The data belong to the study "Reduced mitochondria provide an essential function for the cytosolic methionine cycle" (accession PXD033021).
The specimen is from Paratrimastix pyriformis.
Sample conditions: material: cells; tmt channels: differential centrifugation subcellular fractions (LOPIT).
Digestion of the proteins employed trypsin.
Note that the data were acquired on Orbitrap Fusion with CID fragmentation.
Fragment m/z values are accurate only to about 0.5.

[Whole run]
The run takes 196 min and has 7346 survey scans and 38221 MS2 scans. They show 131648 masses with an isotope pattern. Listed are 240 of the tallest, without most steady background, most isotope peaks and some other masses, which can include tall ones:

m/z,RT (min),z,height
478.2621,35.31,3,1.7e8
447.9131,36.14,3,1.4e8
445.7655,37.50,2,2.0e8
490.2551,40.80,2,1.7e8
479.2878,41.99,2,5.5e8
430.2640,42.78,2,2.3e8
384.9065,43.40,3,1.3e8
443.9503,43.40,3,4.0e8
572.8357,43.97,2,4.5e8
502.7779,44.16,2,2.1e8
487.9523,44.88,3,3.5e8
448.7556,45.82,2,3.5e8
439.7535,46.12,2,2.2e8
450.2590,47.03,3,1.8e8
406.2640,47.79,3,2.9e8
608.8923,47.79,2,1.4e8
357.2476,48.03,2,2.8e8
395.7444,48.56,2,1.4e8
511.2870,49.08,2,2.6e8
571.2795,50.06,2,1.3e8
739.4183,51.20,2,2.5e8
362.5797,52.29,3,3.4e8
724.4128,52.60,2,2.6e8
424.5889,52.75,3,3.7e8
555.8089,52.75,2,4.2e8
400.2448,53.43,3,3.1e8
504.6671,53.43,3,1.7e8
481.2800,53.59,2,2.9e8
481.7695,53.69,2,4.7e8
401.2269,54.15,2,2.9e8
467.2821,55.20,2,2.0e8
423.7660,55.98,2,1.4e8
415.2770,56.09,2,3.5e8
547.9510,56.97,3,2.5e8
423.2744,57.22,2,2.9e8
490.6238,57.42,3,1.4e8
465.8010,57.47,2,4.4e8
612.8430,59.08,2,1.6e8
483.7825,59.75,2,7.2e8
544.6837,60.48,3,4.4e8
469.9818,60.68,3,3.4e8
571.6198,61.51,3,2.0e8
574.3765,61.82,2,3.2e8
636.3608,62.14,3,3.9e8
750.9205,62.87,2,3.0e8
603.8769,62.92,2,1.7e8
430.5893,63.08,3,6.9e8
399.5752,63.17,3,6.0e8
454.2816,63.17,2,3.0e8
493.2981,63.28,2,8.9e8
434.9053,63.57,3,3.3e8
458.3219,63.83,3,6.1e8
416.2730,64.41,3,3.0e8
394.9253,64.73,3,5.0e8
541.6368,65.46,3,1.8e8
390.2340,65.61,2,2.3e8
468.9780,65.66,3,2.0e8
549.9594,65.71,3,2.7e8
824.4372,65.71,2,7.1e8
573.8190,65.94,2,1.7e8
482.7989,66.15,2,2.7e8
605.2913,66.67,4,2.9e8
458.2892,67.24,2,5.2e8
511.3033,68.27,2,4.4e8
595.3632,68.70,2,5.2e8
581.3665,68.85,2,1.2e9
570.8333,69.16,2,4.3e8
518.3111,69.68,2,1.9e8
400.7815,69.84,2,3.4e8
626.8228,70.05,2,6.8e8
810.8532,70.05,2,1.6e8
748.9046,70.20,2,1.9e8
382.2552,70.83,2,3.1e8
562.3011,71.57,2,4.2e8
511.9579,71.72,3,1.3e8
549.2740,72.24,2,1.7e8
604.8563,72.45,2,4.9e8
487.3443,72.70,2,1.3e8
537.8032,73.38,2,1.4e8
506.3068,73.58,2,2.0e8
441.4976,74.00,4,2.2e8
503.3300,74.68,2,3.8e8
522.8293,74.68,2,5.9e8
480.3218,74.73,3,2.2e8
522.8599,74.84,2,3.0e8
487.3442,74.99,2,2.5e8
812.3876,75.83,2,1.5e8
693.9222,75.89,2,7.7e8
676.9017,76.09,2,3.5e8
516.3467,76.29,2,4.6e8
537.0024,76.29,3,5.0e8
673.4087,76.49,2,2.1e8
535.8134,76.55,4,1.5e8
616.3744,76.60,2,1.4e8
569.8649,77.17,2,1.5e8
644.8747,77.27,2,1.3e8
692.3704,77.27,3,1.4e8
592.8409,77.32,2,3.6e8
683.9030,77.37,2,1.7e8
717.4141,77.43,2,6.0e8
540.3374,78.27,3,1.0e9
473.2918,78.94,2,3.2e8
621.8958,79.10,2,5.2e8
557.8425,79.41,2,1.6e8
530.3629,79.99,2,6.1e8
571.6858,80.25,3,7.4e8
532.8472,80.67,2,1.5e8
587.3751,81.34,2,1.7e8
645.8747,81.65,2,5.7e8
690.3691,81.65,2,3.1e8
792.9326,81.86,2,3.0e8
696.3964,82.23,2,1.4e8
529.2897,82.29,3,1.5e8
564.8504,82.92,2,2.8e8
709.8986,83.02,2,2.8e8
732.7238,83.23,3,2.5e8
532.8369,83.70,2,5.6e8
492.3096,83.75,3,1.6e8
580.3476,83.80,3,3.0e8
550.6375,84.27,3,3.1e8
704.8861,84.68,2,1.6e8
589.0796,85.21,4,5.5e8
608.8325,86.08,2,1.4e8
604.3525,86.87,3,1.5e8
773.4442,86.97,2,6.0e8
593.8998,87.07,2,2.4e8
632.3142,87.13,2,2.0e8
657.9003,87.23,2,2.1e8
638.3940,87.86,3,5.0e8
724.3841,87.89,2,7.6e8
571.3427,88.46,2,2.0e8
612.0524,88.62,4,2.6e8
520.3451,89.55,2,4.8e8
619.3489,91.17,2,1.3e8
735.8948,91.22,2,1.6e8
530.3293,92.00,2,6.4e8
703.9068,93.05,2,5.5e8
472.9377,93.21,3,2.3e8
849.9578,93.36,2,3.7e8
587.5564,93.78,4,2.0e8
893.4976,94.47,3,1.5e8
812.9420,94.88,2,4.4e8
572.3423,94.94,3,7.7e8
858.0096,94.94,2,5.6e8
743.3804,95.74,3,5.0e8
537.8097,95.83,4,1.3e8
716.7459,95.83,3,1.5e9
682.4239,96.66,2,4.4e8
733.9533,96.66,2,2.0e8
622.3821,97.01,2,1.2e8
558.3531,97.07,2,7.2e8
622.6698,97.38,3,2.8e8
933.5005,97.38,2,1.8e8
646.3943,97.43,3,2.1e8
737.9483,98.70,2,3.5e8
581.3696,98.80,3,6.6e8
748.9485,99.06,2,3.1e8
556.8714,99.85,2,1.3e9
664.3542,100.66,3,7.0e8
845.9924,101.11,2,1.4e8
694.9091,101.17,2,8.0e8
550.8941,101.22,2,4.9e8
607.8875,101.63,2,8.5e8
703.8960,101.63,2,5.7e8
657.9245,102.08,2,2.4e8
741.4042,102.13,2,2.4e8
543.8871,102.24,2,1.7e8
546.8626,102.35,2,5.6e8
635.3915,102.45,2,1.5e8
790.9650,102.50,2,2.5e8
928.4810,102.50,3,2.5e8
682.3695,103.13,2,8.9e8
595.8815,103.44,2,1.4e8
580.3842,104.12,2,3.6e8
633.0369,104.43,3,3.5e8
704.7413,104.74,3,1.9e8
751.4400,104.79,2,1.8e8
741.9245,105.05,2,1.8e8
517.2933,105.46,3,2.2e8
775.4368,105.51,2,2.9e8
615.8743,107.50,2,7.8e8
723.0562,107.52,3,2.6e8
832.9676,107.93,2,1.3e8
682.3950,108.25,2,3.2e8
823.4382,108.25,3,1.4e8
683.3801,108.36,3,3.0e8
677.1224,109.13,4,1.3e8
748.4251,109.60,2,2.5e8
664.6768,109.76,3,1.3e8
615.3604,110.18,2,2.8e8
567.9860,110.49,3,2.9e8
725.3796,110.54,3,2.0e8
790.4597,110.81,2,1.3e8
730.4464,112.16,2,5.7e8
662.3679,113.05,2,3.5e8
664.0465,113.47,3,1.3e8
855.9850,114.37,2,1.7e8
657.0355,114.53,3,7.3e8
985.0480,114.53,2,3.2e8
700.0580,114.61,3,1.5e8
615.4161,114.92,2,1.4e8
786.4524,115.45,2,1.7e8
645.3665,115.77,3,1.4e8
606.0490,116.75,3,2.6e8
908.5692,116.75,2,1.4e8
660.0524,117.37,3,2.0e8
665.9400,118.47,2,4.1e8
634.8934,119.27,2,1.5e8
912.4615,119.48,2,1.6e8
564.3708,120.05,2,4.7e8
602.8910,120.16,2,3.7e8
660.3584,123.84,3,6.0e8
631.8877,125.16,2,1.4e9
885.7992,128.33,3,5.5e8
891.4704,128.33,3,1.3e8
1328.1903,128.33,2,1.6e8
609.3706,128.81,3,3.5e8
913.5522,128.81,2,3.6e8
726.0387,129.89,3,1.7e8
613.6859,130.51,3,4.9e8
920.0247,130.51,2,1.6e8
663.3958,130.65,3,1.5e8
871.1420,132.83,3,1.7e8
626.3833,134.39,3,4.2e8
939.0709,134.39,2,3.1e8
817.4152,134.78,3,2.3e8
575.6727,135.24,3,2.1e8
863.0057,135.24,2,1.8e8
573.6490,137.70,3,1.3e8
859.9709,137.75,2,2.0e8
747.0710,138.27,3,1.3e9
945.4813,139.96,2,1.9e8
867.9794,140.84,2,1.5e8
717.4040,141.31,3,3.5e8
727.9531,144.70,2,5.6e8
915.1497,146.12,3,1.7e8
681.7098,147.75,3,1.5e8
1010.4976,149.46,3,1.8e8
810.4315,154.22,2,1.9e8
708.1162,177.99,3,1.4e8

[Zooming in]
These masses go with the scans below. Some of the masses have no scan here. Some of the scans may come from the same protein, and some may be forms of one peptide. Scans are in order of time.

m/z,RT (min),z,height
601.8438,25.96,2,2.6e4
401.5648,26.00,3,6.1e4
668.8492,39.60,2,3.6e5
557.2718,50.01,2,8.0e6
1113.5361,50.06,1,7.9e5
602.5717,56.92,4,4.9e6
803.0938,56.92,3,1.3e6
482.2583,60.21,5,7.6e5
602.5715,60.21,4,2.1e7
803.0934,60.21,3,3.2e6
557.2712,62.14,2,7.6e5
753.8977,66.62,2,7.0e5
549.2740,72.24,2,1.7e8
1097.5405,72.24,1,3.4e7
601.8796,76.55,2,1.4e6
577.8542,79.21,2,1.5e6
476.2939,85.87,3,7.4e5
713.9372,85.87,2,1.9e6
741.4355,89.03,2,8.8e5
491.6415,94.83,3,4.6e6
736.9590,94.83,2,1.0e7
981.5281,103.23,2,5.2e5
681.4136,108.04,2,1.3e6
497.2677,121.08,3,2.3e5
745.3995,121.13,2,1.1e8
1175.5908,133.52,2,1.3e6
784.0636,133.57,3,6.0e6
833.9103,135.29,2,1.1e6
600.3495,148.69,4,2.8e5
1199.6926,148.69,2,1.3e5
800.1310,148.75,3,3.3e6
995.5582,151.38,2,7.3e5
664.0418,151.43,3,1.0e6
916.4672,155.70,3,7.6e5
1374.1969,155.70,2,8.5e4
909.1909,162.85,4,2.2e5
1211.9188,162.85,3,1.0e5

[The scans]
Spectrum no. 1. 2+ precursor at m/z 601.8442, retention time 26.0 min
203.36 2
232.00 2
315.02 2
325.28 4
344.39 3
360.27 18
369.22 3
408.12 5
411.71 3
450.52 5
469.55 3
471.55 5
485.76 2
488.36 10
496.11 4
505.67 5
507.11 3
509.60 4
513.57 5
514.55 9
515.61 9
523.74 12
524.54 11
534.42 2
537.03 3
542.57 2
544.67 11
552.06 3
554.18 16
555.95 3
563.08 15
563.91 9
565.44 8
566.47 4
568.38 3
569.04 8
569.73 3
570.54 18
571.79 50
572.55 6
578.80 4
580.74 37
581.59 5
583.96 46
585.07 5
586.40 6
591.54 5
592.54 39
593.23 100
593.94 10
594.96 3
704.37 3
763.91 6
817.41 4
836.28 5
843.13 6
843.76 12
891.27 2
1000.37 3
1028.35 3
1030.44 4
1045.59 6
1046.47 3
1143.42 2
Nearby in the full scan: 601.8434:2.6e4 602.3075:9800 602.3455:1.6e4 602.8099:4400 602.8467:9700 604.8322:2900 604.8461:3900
Putative IDs:
- (tmt)-RLSQEGQR (0.95)
Source protein: 40S ribosomal protein S19-1 (PAPYR_9405, A0ABQ8UC38)
Interpreted peaks: y3 360.27, y6 704.37, y7 817.41, b3 586.40, b5 843.76, b3-H2O 568.38, precursor-H2O++ 593.23

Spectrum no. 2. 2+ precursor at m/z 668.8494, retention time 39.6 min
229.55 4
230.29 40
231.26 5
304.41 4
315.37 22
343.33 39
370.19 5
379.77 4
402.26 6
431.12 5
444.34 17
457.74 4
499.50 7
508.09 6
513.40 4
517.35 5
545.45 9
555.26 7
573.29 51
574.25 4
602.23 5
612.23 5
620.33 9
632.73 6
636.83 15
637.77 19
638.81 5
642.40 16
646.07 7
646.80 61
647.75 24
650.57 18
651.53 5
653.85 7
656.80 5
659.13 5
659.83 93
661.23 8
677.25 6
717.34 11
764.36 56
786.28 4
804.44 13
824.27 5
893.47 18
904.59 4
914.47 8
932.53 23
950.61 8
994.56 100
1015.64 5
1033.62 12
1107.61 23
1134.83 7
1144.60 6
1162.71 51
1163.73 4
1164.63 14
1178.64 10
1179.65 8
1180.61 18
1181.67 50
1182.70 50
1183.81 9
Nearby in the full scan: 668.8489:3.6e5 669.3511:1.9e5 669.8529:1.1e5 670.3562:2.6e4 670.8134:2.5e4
Putative IDs:
- (tmt)-ITESGSQTER (0.99)
Source protein: S-adenosyl-L-methionine-dependent methyltransferases superfamily protein (PAPYR_4433, A0ABQ8UN05)
Interpreted peaks: y5 620.33, y7 764.36, y8 893.47, y9 994.56, b1 343.33, b2 444.34, b3 573.29, b5 717.34, b6 804.44, b7 932.53, b8 1033.62, b9 1162.71, b4-H2O 642.40, b7-H2O 914.47, b8-H2O 1015.64, b9-H2O 1144.60, a1 315.37, a3 545.45, a7 904.59, precursor-H2O++ 659.83, b3 M+1 574.25, b9 M+1 1163.73

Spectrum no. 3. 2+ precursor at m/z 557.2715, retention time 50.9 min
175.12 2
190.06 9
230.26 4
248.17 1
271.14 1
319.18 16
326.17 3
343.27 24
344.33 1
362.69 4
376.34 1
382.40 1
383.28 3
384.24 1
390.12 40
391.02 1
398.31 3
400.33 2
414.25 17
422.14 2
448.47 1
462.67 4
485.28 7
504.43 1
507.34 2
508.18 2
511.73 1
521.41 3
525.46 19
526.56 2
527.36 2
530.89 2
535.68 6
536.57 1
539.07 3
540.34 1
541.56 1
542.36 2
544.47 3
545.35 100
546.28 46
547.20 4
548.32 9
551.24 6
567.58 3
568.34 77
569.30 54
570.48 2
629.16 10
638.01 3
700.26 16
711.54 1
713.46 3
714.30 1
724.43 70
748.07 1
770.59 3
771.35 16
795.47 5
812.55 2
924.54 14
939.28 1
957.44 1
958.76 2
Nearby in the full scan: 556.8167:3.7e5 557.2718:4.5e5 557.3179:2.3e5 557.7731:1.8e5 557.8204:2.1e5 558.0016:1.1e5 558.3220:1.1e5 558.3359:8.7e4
Putative IDs:
- (ac)-M(ox)EAPAAAAPAR (0.99)
Source protein: 40S ribosomal protein S19-1 (PAPYR_9405, A0ABQ8UC38)
Interpreted peaks: y3 343.27, y4 414.25, y5 485.28, y8 724.43, y8++ 362.69, y9 795.47, y9++ 398.31, y10 924.54, y10++ 462.67, b1 190.06, b2 319.18, b3 390.12, b6 629.16, b7 700.26, b8 771.35, y3-NH3 326.17, precursor-H2O++ 548.32, b3 M+1 391.02

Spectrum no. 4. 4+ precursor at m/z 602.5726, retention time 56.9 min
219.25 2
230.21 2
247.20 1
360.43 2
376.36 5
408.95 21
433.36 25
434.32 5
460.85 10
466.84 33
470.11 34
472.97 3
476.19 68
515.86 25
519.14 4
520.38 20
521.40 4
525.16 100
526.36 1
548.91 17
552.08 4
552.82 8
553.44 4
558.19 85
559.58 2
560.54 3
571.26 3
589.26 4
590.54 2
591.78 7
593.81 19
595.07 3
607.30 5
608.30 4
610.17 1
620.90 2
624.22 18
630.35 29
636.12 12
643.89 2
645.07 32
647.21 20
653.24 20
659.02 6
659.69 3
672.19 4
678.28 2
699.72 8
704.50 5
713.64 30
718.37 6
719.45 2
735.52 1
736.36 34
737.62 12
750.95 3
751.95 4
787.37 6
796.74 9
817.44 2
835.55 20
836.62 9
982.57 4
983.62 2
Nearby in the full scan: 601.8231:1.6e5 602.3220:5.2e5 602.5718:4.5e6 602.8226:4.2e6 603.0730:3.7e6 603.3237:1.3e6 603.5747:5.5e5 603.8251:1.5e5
Putative IDs:
- (tmt)-K(tmt)NN(deam)GAC(cam)PSHFVESSGK(tmt) (0.90)
- (tmt)-K(tmt)N(deam)NGAC(cam)PSHFVESSGK(tmt) (0.10)
Source protein: 40S ribosomal protein S19-1 (PAPYR_9405, A0ABQ8UC38)
Interpreted peaks for the first candidate: y1 376.36, y2 433.36, y3 520.38, y4 607.30, y5 736.36, y6 835.55, y7 982.57, y8++ 560.54, y13++ 796.74, b3++ 408.95, b5++ 472.97, b8++ 645.07, b9++ 713.64, b9+++ 476.19, b10+++ 525.16, b11+++ 558.19, b13+++ 630.35, y5-H2O 718.37, b8-H2O++ 636.12, a1 559.58, y2 M+1 434.32, y3 M+1 521.40, y7 M+1 983.62

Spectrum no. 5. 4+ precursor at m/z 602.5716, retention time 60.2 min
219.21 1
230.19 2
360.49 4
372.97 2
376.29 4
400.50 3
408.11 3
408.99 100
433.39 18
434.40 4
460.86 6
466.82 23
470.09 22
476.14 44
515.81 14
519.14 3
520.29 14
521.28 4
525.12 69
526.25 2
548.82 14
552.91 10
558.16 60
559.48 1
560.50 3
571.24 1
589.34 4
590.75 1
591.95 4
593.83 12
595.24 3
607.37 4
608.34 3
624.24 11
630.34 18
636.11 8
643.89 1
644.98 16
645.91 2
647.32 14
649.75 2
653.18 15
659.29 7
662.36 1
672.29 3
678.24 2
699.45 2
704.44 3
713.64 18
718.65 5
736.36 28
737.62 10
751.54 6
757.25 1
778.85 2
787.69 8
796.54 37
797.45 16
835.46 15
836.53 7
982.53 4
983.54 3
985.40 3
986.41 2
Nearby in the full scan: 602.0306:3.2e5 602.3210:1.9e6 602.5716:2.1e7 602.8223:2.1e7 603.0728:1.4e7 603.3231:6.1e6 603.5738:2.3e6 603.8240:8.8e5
Same precursor as scan 4, but 3 min later. The peaks in common include that scan's y2, y3, y4, y5, y6, y7, y8++ and y13++.
Putative IDs:
- (tmt)-K(tmt)NN(deam)GAC(cam)PSHFVESSGK(tmt) (0.95)
Source protein: 40S ribosomal protein S19-1 (PAPYR_9405, A0ABQ8UC38)
Interpreted peaks: y1 376.29, y2 433.39, y3 520.29, y4 607.37, y5 736.36, y6 835.46, y7 982.53, y8++ 560.50, y13++ 796.54, b3++ 408.99, b6++ 552.91, b8++ 644.98, b9++ 713.64, b9+++ 476.14, b10+++ 525.12, b11+++ 558.16, b13+++ 630.34, y4-H2O 589.34, b8-H2O++ 636.11, y2 M+1 434.40, y3 M+1 521.28, y7 M+1 983.54

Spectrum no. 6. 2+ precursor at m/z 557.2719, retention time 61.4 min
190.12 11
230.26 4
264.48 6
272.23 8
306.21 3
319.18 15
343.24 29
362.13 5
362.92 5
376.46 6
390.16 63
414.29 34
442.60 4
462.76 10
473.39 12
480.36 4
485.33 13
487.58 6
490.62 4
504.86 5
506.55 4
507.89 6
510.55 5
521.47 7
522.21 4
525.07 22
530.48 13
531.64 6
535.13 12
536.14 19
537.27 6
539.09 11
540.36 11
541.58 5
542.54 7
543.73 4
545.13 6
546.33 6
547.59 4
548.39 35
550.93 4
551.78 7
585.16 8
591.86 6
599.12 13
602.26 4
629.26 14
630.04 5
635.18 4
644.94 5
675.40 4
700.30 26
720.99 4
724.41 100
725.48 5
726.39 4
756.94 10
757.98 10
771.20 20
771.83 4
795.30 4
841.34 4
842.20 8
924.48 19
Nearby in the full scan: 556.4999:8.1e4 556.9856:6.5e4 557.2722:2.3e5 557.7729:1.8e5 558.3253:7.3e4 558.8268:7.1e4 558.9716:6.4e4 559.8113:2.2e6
Same precursor as scan 3, but 11 min later. Shared peaks include scan 3's b6, b7, y3, y4, y5, y8, y10 and y10++.
Putative IDs:
- (ac)-M(ox)EAPAAAAPAR (0.99)
Source protein: 40S ribosomal protein S19-1 (PAPYR_9405, A0ABQ8UC38)
Interpreted peaks: y3 343.24, y4 414.29, y5 485.33, y8 724.41, y10 924.48, y10++ 462.76, b1 190.12, b2 319.18, b3 390.16, b6 629.26, b7 700.30, a3 362.13, precursor-H2O++ 548.39, y8 M+1 725.48

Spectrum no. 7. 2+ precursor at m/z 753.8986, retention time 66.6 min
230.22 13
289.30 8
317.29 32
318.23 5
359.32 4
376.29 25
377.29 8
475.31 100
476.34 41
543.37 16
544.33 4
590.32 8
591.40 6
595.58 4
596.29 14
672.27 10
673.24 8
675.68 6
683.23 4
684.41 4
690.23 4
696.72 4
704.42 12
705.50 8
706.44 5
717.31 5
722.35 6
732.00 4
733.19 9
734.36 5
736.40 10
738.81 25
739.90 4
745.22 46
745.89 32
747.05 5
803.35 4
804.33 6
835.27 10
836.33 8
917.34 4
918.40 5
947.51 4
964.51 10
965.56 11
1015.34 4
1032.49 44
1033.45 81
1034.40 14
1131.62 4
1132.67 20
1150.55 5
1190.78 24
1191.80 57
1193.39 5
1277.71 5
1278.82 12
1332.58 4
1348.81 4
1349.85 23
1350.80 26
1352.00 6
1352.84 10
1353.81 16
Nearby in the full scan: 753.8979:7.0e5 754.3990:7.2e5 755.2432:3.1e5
Putative IDs:
- (tmt)-SPEEMNDVK(tmt) (0.99)
Source protein: Inositol-1 (PAPYR_5079, A0ABQ8UIH2)
Interpreted peaks: y1 376.29, y2 475.31, y3 590.32, y4 704.42, y6 964.51, y8 1190.78, y8++ 596.29, b1 317.29, b3 543.37, b4 672.27, b5 803.35, b6 917.34, b7 1032.49, b8 1131.62, y1-NH3 359.32, y6-NH3 947.51, a1 289.30, precursor-H2O++ 745.22, y1 M+1 377.29, y2 M+1 476.34, b3 M+1 544.33

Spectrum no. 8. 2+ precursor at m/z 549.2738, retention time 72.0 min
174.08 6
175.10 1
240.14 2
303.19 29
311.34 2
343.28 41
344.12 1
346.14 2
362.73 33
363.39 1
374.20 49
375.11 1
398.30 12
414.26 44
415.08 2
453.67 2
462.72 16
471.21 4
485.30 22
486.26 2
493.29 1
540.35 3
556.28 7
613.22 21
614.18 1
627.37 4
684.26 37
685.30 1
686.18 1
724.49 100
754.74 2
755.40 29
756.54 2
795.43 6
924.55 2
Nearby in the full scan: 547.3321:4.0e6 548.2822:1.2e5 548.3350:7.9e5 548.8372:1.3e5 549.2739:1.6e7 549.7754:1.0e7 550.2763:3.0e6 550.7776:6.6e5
Compared with scan 3, this peptide measures about 16.00 Da lighter. The peaks in common include that scan's y4, y5, y8, y8++, y9, y9++, y10 and y10++. Moved by the same mass: that scan's b1 to 174.08, b2 to 303.19, b3 to 374.20, b6 to 613.22, b7 to 684.26.
Putative IDs:
- (ac)-MEAPAAAAPAR (0.99)
Source protein: 40S ribosomal protein S19-1 (PAPYR_9405, A0ABQ8UC38)
Interpreted peaks: y3 343.28, y4 414.26, y5 485.30, y6 556.28, y7 627.37, y8 724.49, y8++ 362.73, y9 795.43, y9++ 398.30, y10 924.55, y10++ 462.72, b1 174.08, b2 303.19, b3 374.20, b4 471.21, b6 613.22, b7 684.26, b8 755.40, y10-H2O++ 453.67, a3 346.14, precursor-H2O++ 540.35, b3 M+1 375.11, y4 M+1 415.08, y5 M+1 486.26, b6 M+1 614.18, b7 M+1 685.30, b8 M+1 756.54

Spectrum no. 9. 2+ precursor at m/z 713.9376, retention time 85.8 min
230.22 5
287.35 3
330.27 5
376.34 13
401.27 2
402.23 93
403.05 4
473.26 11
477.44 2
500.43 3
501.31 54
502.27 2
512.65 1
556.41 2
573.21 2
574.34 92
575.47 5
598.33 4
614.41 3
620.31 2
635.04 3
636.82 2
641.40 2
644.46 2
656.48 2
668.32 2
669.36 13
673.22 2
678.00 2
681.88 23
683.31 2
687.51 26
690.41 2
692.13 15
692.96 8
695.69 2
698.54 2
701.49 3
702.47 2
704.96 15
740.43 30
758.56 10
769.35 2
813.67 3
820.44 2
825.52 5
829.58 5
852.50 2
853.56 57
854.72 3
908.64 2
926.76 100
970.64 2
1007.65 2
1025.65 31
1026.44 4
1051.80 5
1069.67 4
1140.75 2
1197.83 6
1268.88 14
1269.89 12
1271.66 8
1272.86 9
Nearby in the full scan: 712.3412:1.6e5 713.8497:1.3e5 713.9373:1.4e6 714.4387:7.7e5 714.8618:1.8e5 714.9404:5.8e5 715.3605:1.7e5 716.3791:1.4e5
Putative IDs:
- (tmt)-GDVPAALPTK(tmt) (0.99)
Source protein: Tandem-95 repeat protein (PAPYR_5670, A0ABQ8UGV0)
Interpreted peaks: y1 376.34, y2 477.44, y3 574.34, y4 687.51, y5 758.56, y6 829.58, y7 926.76, y8 1025.65, y9 1140.75, b1 287.35, b2 402.23, b3 501.31, b4 598.33, b5 669.36, b6 740.43, b7 853.56, y3-H2O 556.41, y7-H2O 908.64, y8-H2O 1007.65, a3 473.26, a5 641.40, a7 825.52, precursor-H2O++ 704.96, b2 M+1 403.05, b3 M+1 502.27, y3 M+1 575.47, b7 M+1 854.72

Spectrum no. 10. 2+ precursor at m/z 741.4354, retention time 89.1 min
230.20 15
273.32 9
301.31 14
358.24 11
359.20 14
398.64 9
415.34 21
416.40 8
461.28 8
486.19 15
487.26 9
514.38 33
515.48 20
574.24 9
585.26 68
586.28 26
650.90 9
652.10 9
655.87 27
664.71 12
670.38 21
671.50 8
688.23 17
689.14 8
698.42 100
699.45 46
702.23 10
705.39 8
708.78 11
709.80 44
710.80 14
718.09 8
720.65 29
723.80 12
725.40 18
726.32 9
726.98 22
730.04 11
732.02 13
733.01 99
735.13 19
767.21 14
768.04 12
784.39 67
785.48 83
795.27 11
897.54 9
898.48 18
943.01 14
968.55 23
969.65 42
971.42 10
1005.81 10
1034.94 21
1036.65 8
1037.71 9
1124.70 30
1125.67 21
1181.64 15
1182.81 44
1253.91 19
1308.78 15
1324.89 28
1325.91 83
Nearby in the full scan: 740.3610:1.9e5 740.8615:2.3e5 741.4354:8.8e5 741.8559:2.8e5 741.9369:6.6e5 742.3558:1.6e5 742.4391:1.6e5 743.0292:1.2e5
Putative IDs:
- (tmt)-AGGVAIPLGASPSR (0.99)
Source protein: Uncharacterized protein (PAPYR_4075, A0ABQ8UR23)
Interpreted peaks: y3 359.20, y6 574.24, y8 784.39, y9 897.54, y10 968.55, y12 1124.70, y13 1181.64, b1 301.31, b2 358.24, b3 415.34, b4 514.38, b5 585.26, b6 698.42, b10 1036.65, a1 273.32, a4 486.19, a6 or y7-NH3 670.38, b3 M+1 416.40, b5 M+1 586.28, b6 M+1 699.45, y12 M+1 1125.67

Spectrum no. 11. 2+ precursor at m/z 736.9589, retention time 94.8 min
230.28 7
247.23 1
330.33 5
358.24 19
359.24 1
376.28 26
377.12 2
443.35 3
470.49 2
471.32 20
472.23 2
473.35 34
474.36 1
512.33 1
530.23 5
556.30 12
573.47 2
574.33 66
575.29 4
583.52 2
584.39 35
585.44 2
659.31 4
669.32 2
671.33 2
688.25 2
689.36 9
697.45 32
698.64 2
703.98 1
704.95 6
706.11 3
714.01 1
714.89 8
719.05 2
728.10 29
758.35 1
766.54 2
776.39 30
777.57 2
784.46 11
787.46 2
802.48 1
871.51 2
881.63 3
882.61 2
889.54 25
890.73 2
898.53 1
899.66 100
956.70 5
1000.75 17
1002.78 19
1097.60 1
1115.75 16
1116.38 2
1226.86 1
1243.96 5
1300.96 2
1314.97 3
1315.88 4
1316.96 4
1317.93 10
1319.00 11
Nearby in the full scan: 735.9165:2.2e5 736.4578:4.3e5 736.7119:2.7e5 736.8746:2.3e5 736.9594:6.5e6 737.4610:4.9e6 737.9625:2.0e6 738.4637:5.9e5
Putative IDs:
- (tmt)-QLLLSDTPK(tmt) (0.99)
Source protein: S-adenosyl-L-methionine-dependent methyltransferases superfamily protein (PAPYR_4433, A0ABQ8UN05)
Interpreted peaks: y1 376.28, y2 473.35, y3 574.33, y4 689.36, y5 776.39, y6 889.54, y7 1002.78, y8 1115.75, b1 358.24, b2 471.32, b3 584.39, b4 697.45, b5 784.46, b6 899.66, b7 1000.75, b6-H2O 881.63, a1 330.33, a2 443.35, a3 or y3-H2O 556.30, precursor-H2O++ 728.10, y1 M+1 377.12, b2 M+1 472.23, y2 M+1 474.36, y3 M+1 575.29, b3 M+1 585.44, b4 M+1 698.64, y5 M+1 777.57, y6 M+1 890.73

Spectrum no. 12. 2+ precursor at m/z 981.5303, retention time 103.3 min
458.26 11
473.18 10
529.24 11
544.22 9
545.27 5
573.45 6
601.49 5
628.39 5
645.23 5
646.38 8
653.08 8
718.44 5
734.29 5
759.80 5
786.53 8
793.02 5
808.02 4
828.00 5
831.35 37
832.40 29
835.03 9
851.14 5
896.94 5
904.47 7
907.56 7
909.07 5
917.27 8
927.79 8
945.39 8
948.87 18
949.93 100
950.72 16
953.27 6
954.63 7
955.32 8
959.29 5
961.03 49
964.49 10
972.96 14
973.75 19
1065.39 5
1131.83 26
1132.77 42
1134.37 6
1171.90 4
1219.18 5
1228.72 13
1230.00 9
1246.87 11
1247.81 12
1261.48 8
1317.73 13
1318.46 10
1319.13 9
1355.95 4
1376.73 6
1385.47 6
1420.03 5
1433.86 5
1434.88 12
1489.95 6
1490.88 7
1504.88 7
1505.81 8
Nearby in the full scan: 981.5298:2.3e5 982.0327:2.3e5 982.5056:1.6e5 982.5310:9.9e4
Putative IDs:
- (tmt)-NEATAN(deam)NIYLVAPSVR (0.98)
Source protein: S-adenosyl-L-methionine-dependent methyltransferases superfamily protein (PAPYR_4433, A0ABQ8UN05)
Interpreted peaks: y4 458.26, y5 529.24, y6 628.39, y8 904.47, y12 1317.73, b2 473.18, b3 544.22, b4 645.23, b6 831.35, b7 945.39, b11 1433.86, b12 1504.88, y11-H2O 1228.72, b12 M+1 1505.81

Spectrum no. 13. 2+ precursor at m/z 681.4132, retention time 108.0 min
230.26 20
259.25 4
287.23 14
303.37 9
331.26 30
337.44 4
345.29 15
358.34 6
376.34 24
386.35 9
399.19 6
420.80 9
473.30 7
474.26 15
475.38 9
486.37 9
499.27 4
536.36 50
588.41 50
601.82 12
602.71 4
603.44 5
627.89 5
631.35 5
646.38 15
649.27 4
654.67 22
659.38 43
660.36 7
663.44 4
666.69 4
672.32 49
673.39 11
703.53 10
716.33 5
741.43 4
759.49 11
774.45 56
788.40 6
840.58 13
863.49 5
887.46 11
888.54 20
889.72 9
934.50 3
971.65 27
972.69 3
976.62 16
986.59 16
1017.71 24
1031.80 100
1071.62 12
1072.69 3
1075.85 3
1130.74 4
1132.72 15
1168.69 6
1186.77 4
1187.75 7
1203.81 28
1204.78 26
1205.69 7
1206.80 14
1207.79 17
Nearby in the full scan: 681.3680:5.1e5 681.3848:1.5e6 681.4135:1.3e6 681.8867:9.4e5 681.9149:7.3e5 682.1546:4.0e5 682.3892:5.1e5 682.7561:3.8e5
Putative IDs:
- (tmt)-GVSWDLVK(tmt) (0.99)
Source protein: Hexosyltransferase (PAPYR_10040, A0ABQ8U6T3)
Interpreted peaks: y1 376.34, y2 475.38, y3 588.41, y4 703.53, y6 976.62, b1 287.23, b2 386.35, b3 473.30, b4 659.38, b5 774.45, b6 887.46, b7 986.59, a1 259.25, a4 631.35, precursor-H2O++ 672.32, b4 M+1 660.36

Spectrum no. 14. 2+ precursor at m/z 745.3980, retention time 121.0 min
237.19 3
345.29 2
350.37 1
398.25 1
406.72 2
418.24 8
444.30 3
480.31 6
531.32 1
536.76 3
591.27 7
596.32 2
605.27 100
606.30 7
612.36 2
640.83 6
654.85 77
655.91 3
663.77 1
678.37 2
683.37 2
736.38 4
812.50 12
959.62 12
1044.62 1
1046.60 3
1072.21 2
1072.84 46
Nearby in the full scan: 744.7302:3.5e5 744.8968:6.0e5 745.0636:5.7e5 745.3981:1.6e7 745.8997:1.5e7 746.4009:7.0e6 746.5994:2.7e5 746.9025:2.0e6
Putative IDs:
- (tmt)-DVPAAEFIHVY (0.99)
Source protein: 40S ribosomal protein S19-1 (PAPYR_9405, A0ABQ8UC38)
Interpreted peaks: y3 418.24, y4 531.32, y5 678.37, y9 1046.60, b1 345.29, b2 444.30, b4 612.36, b5 683.37, b6 812.50, b7 959.62, b9++ 605.27, b10++ 654.85, precursor-H2O++ 736.38

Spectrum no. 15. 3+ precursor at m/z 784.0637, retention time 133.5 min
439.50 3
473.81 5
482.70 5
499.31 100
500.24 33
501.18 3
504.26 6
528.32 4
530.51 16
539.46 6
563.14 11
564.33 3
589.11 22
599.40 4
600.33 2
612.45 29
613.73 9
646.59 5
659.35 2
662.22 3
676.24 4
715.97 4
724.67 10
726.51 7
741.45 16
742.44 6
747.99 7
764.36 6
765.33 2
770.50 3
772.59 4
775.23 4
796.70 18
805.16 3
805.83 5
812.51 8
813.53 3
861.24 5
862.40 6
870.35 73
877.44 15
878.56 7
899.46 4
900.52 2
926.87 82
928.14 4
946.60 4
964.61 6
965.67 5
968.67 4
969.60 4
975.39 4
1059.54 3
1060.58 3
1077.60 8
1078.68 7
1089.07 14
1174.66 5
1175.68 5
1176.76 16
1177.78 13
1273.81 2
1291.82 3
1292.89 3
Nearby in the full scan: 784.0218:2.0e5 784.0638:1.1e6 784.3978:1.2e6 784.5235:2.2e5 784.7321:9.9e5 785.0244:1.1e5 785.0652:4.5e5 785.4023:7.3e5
Putative IDs:
- (tmt)-NC(cam)PYLSLVDC(cam)SAELPNLR (0.99)
Source protein: S-adenosyl-L-methionine-dependent methyltransferases superfamily protein (PAPYR_4433, A0ABQ8UN05)
Interpreted peaks: y4 499.31, y5 612.45, y6 741.45, y7 812.51, y8 899.46, y9++ 530.51, y10 1174.66, b2 504.26, b4 764.36, b5 877.44, b6 964.61, b7 1077.60, b8 1176.76, b8++ 589.11, b9 1291.82, b10++ 726.51, b13++ 870.35, b14++ 926.87, b7-NH3 1060.58, b12-H2O++ 796.70, y4 M+1 500.24, y6 M+1 742.44, b4 M+1 765.33, y7 M+1 813.53, b5 M+1 878.56, y8 M+1 900.52, b6 M+1 965.67, b7 M+1 1078.68, y10 M+1 1175.68, b8 M+1 1177.78, b9 M+1 1292.89

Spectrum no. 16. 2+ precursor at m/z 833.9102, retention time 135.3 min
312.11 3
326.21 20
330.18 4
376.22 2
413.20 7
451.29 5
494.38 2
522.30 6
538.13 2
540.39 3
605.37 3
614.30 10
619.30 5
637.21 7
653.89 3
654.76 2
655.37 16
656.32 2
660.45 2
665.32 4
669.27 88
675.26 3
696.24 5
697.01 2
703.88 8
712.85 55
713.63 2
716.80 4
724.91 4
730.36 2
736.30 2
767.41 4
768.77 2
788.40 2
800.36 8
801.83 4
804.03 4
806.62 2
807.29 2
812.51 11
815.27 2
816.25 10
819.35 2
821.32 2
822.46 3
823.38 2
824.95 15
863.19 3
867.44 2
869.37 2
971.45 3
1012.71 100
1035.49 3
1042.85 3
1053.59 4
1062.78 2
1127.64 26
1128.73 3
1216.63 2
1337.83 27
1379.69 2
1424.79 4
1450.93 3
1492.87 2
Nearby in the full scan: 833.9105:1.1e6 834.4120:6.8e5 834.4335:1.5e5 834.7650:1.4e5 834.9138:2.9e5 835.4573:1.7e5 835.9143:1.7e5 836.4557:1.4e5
Putative IDs:
- ELSPLDPDWYYIR (0.99)
Source protein: 40S ribosomal protein S19-1 (PAPYR_9405, A0ABQ8UC38)
Interpreted peaks: y3 451.29, y4 614.30, y5 800.36, y7 1012.71, y8 1127.64, y10 1337.83, y10++ 669.27, y11 1424.79, y11++ 712.85, b3 330.18, b5 540.39, b6 655.37, b8 867.44, b9 1053.59, b10 1216.63, b11 1379.69, b12 1492.87, b3-H2O 312.11, b5-H2O 522.30, b9-H2O 1035.49, precursor-H2O++ 824.95, b6 M+1 656.32, y8 M+1 1128.73

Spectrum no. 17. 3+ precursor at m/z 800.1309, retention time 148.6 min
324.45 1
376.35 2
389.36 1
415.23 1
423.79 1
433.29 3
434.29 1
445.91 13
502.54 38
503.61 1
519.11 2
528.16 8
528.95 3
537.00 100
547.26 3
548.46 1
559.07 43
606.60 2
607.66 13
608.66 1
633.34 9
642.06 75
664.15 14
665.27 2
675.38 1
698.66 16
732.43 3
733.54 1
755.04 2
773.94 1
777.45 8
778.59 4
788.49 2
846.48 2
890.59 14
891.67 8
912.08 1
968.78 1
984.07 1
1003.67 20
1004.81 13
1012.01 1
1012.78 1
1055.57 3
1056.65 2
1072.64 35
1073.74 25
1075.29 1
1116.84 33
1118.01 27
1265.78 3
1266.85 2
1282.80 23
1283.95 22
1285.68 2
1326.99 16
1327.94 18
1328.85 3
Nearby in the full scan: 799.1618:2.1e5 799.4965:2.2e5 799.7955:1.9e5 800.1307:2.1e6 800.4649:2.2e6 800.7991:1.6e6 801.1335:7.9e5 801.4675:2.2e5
Putative IDs:
- (tmt)-VYGDILLLPIPENGQNGK(tmt) (0.99)
Source protein: Hexosyltransferase (PAPYR_10040, A0ABQ8U6T3)
Interpreted peaks: y2 433.29, y3 547.26, y5 732.43, y6 846.48, y8 1072.64, y8++ 537.00, y10 1282.80, y10++ 642.06, y11++ 698.66, b5 777.45, b6 890.59, b6++ 445.91, b7 1003.67, b7++ 502.54, b8 1116.84, b8++ 559.07, b9++ 607.66, b10 1326.99, b10++ 664.15, y8-NH3 1055.57, y10-NH3 1265.78, y10-NH3++ or y10-H2O++ 633.34, y2 M+1 434.29, y3 M+1 548.46, y5 M+1 733.54, b5 M+1 778.59, b6 M+1 891.67, b7 M+1 1004.81, y8-NH3 M+1 1056.65, y8 M+1 1073.74, b8 M+1 1118.01, y10-NH3 M+1 1266.85, y10 M+1 1283.95

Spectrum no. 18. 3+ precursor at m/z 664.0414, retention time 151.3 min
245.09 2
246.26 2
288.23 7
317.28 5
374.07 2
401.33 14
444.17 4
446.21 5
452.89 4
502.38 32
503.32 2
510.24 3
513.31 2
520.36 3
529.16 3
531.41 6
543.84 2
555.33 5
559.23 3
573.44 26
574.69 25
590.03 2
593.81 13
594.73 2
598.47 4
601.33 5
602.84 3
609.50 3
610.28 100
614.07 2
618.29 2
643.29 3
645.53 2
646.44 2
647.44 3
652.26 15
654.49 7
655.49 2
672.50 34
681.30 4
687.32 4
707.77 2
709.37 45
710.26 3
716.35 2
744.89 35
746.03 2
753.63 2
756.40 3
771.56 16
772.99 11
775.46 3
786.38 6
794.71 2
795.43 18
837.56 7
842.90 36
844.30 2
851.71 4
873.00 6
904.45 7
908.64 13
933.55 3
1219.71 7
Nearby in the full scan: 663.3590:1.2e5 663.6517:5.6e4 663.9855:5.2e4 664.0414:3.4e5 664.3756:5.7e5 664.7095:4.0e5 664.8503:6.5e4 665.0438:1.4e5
Putative IDs:
- (tmt)-TLSPFEDEAVVATILR (0.99)
Source protein: S-adenosyl-L-methionine-dependent methyltransferases superfamily protein (PAPYR_4433, A0ABQ8UN05)
Interpreted peaks: y2 288.23, y3 401.33, y4 502.38, y5 573.44, y6 672.50, y7 771.56, b3 531.41, b5 775.46, b6 904.45, b8++ 574.69, b9 1219.71, b9++ 610.28, b11++ 709.37, b12++ 744.89, b13++ 795.43, b15++ 908.64, y5-H2O 555.33, y6-H2O 654.49, y7-H2O 753.63, b9-H2O++ 601.33, b14-H2O++ 842.90, y6-H2O M+1 655.49

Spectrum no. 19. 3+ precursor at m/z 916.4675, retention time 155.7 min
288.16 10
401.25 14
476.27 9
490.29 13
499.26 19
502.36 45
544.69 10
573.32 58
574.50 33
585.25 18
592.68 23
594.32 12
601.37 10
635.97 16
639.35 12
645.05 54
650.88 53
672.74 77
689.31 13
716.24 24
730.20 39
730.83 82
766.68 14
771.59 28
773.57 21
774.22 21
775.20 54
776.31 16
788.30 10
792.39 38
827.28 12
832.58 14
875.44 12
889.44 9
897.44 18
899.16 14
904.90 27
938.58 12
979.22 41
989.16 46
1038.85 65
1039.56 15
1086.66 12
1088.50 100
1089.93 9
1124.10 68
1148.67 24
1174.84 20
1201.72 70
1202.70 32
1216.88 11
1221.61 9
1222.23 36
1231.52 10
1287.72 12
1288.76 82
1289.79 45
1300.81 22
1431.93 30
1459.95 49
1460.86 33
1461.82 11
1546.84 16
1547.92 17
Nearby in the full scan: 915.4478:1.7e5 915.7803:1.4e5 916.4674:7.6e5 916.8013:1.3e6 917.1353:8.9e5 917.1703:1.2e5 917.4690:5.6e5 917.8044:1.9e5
Compared with scan 18, the neutral mass is about 757.28 Da heavier. The peaks in common include that scan's y2, y3, y4, y5, y6 and y7. Moved by the same mass, divided by the ion's charge: scan 18's b3 to 1288.76 (b9 here), b9++ to 989.16 (b15++ here).
Putative IDs:
- (tmt)-M(ox)VYSTC(cam)TLSPFEDEAVVATILR (0.99)
Source protein: S-adenosyl-L-methionine-dependent methyltransferases superfamily protein (PAPYR_4433, A0ABQ8UN05)
Interpreted peaks: y2 288.16, y3 401.25, y4 502.36, y5 573.32, y6 672.74, y7 771.59, y10 1086.66, y13 1459.95, y13++ 730.83, y14 1546.84, y14++ 774.22, b2 476.27, b3 639.35, b8 1201.72, b9 1288.76, b15++ 989.16, b16++ 1038.85, b7 or b17++ 1088.50, b8 M+1 1202.70, b9 M+1 1289.79, y13 M+1 1460.86, y14 M+1 1547.92

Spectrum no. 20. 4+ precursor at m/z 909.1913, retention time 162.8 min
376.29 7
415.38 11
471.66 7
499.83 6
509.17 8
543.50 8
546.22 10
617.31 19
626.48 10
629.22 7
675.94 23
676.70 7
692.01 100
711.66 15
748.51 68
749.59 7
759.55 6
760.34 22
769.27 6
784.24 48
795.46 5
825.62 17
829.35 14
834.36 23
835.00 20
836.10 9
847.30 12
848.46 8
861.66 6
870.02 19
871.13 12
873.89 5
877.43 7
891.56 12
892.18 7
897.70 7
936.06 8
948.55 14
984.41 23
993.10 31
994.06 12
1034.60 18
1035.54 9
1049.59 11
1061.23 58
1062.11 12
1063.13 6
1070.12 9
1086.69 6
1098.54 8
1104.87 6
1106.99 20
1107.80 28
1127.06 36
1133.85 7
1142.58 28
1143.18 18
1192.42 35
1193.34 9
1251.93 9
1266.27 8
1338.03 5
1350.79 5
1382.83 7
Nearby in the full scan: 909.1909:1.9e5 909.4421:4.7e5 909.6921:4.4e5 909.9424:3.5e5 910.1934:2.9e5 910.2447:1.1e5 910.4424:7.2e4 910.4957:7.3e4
Putative IDs:
- (tmt)-GVQDMSLGSFVADLDMATALPGETPC(cam)VVC(cam)AHR (0.99)
Source protein: S-adenosyl-L-methionine-dependent methyltransferases superfamily protein (PAPYR_4433, A0ABQ8UN05)
Interpreted peaks: y8++ 499.83, y12 1382.83, y12++ 692.01, y13++ 748.51, y14++ 784.24, y15++ 834.36, y16++ 870.02, y18++ 993.10, y19++ 1049.59, y20++ 1106.99, y21++ 1142.58, y22++ 1192.42, y25+++ 892.18, b4 629.22, b5 760.34, b6 847.30, b10++ 626.48, b11 1350.79, b16++ 948.55, b18++ 1034.60, b19++ 1070.12, b20++ 1127.06, b6-H2O 829.35, b9-H2O 1086.69, b19-H2O++ 1061.23, b14++ or y15-H2O++ 825.62, b6 M+1 848.46

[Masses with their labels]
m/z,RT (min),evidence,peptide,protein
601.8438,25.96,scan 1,(tmt)-RLSQEGQR,40S ribosomal protein S19-1 (A0ABQ8UC38)
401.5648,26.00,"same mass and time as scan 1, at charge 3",(tmt)-RLSQEGQR,40S ribosomal protein S19-1 (A0ABQ8UC38)
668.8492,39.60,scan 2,(tmt)-ITESGSQTER,S-adenosyl-L-methionine-dependent methyltransferases superfamily protein (A0ABQ8UN05)
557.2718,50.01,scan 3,(ac)-M(ox)EAPAAAAPAR,40S ribosomal protein S19-1 (A0ABQ8UC38)
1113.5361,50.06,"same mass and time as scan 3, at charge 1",(ac)-M(ox)EAPAAAAPAR,40S ribosomal protein S19-1 (A0ABQ8UC38)
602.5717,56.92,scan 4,(tmt)-K(tmt)NN(deam)GAC(cam)PSHFVESSGK(tmt) (site uncertain),40S ribosomal protein S19-1 (A0ABQ8UC38)
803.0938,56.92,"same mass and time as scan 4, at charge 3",(tmt)-K(tmt)NN(deam)GAC(cam)PSHFVESSGK(tmt) (site uncertain),40S ribosomal protein S19-1 (A0ABQ8UC38)
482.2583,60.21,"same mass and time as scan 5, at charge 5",(tmt)-K(tmt)NN(deam)GAC(cam)PSHFVESSGK(tmt),40S ribosomal protein S19-1 (A0ABQ8UC38)
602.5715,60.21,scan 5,(tmt)-K(tmt)NN(deam)GAC(cam)PSHFVESSGK(tmt),40S ribosomal protein S19-1 (A0ABQ8UC38)
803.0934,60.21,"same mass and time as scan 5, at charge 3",(tmt)-K(tmt)NN(deam)GAC(cam)PSHFVESSGK(tmt),40S ribosomal protein S19-1 (A0ABQ8UC38)
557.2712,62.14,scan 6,(ac)-M(ox)EAPAAAAPAR,40S ribosomal protein S19-1 (A0ABQ8UC38)
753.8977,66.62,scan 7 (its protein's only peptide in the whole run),(tmt)-SPEEMNDVK(tmt),Inositol-1 (A0ABQ8UIH2) (rests on one peptide)
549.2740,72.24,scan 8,(ac)-MEAPAAAAPAR,40S ribosomal protein S19-1 (A0ABQ8UC38)
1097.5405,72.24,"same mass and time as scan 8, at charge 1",(ac)-MEAPAAAAPAR,40S ribosomal protein S19-1 (A0ABQ8UC38)
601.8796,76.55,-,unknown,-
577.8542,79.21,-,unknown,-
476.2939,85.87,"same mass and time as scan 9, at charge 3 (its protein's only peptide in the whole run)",(tmt)-GDVPAALPTK(tmt),Tandem-95 repeat protein (A0ABQ8UGV0) (rests on one peptide)
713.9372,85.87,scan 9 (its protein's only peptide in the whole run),(tmt)-GDVPAALPTK(tmt),Tandem-95 repeat protein (A0ABQ8UGV0) (rests on one peptide)
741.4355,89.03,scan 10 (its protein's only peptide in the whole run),(tmt)-AGGVAIPLGASPSR,Uncharacterized protein (A0ABQ8UR23) (rests on one peptide)
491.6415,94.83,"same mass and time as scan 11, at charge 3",(tmt)-QLLLSDTPK(tmt),S-adenosyl-L-methionine-dependent methyltransferases superfamily protein (A0ABQ8UN05)
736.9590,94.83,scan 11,(tmt)-QLLLSDTPK(tmt),S-adenosyl-L-methionine-dependent methyltransferases superfamily protein (A0ABQ8UN05)
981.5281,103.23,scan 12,(tmt)-NEATAN(deam)NIYLVAPSVR,S-adenosyl-L-methionine-dependent methyltransferases superfamily protein (A0ABQ8UN05)
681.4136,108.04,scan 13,(tmt)-GVSWDLVK(tmt),Hexosyltransferase (A0ABQ8U6T3)
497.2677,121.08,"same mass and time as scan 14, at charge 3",(tmt)-DVPAAEFIHVY,40S ribosomal protein S19-1 (A0ABQ8UC38)
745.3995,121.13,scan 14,(tmt)-DVPAAEFIHVY,40S ribosomal protein S19-1 (A0ABQ8UC38)
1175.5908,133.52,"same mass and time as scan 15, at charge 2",(tmt)-NC(cam)PYLSLVDC(cam)SAELPNLR,S-adenosyl-L-methionine-dependent methyltransferases superfamily protein (A0ABQ8UN05)
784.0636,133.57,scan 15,(tmt)-NC(cam)PYLSLVDC(cam)SAELPNLR,S-adenosyl-L-methionine-dependent methyltransferases superfamily protein (A0ABQ8UN05)
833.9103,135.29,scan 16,ELSPLDPDWYYIR,40S ribosomal protein S19-1 (A0ABQ8UC38)
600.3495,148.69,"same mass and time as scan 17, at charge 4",(tmt)-VYGDILLLPIPENGQNGK(tmt),Hexosyltransferase (A0ABQ8U6T3)
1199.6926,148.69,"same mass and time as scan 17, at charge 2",(tmt)-VYGDILLLPIPENGQNGK(tmt),Hexosyltransferase (A0ABQ8U6T3)
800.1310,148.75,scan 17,(tmt)-VYGDILLLPIPENGQNGK(tmt),Hexosyltransferase (A0ABQ8U6T3)
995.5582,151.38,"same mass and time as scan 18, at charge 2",(tmt)-TLSPFEDEAVVATILR,S-adenosyl-L-methionine-dependent methyltransferases superfamily protein (A0ABQ8UN05)
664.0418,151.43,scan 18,(tmt)-TLSPFEDEAVVATILR,S-adenosyl-L-methionine-dependent methyltransferases superfamily protein (A0ABQ8UN05)
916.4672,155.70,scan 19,(tmt)-M(ox)VYSTC(cam)TLSPFEDEAVVATILR,S-adenosyl-L-methionine-dependent methyltransferases superfamily protein (A0ABQ8UN05)
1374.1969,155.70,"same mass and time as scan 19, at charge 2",(tmt)-M(ox)VYSTC(cam)TLSPFEDEAVVATILR,S-adenosyl-L-methionine-dependent methyltransferases superfamily protein (A0ABQ8UN05)
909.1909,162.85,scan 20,(tmt)-GVQDMSLGSFVADLDMATALPGETPC(cam)VVC(cam)AHR,S-adenosyl-L-methionine-dependent methyltransferases superfamily protein (A0ABQ8UN05)
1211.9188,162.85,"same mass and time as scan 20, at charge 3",(tmt)-GVQDMSLGSFVADLDMATALPGETPC(cam)VVC(cam)AHR,S-adenosyl-L-methionine-dependent methyltransferases superfamily protein (A0ABQ8UN05)

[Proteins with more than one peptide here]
- Scans 1, 3, 4, 5, 6, 8, 14 and 16: 5 peptides of 40S ribosomal protein S19-1 (PAPYR_9405, A0ABQ8UC38). These scans cover residues 1-11, 18-28, 54-66, 93-108 and 131-138 of its 182 residues.
- Scans 2, 11, 12, 15, 18, 19 and 20: 7 peptides of S-adenosyl-L-methionine-dependent methyltransferases superfamily protein (PAPYR_4433, A0ABQ8UN05). These scans cover residues 89-98, 324-363, 703-718 and 786-826 of its 889 residues.
- Scans 13 and 17: 2 peptides of Hexosyltransferase (PAPYR_10040, A0ABQ8U6T3). These scans cover residues 160-177 and 238-245 of its 344 residues.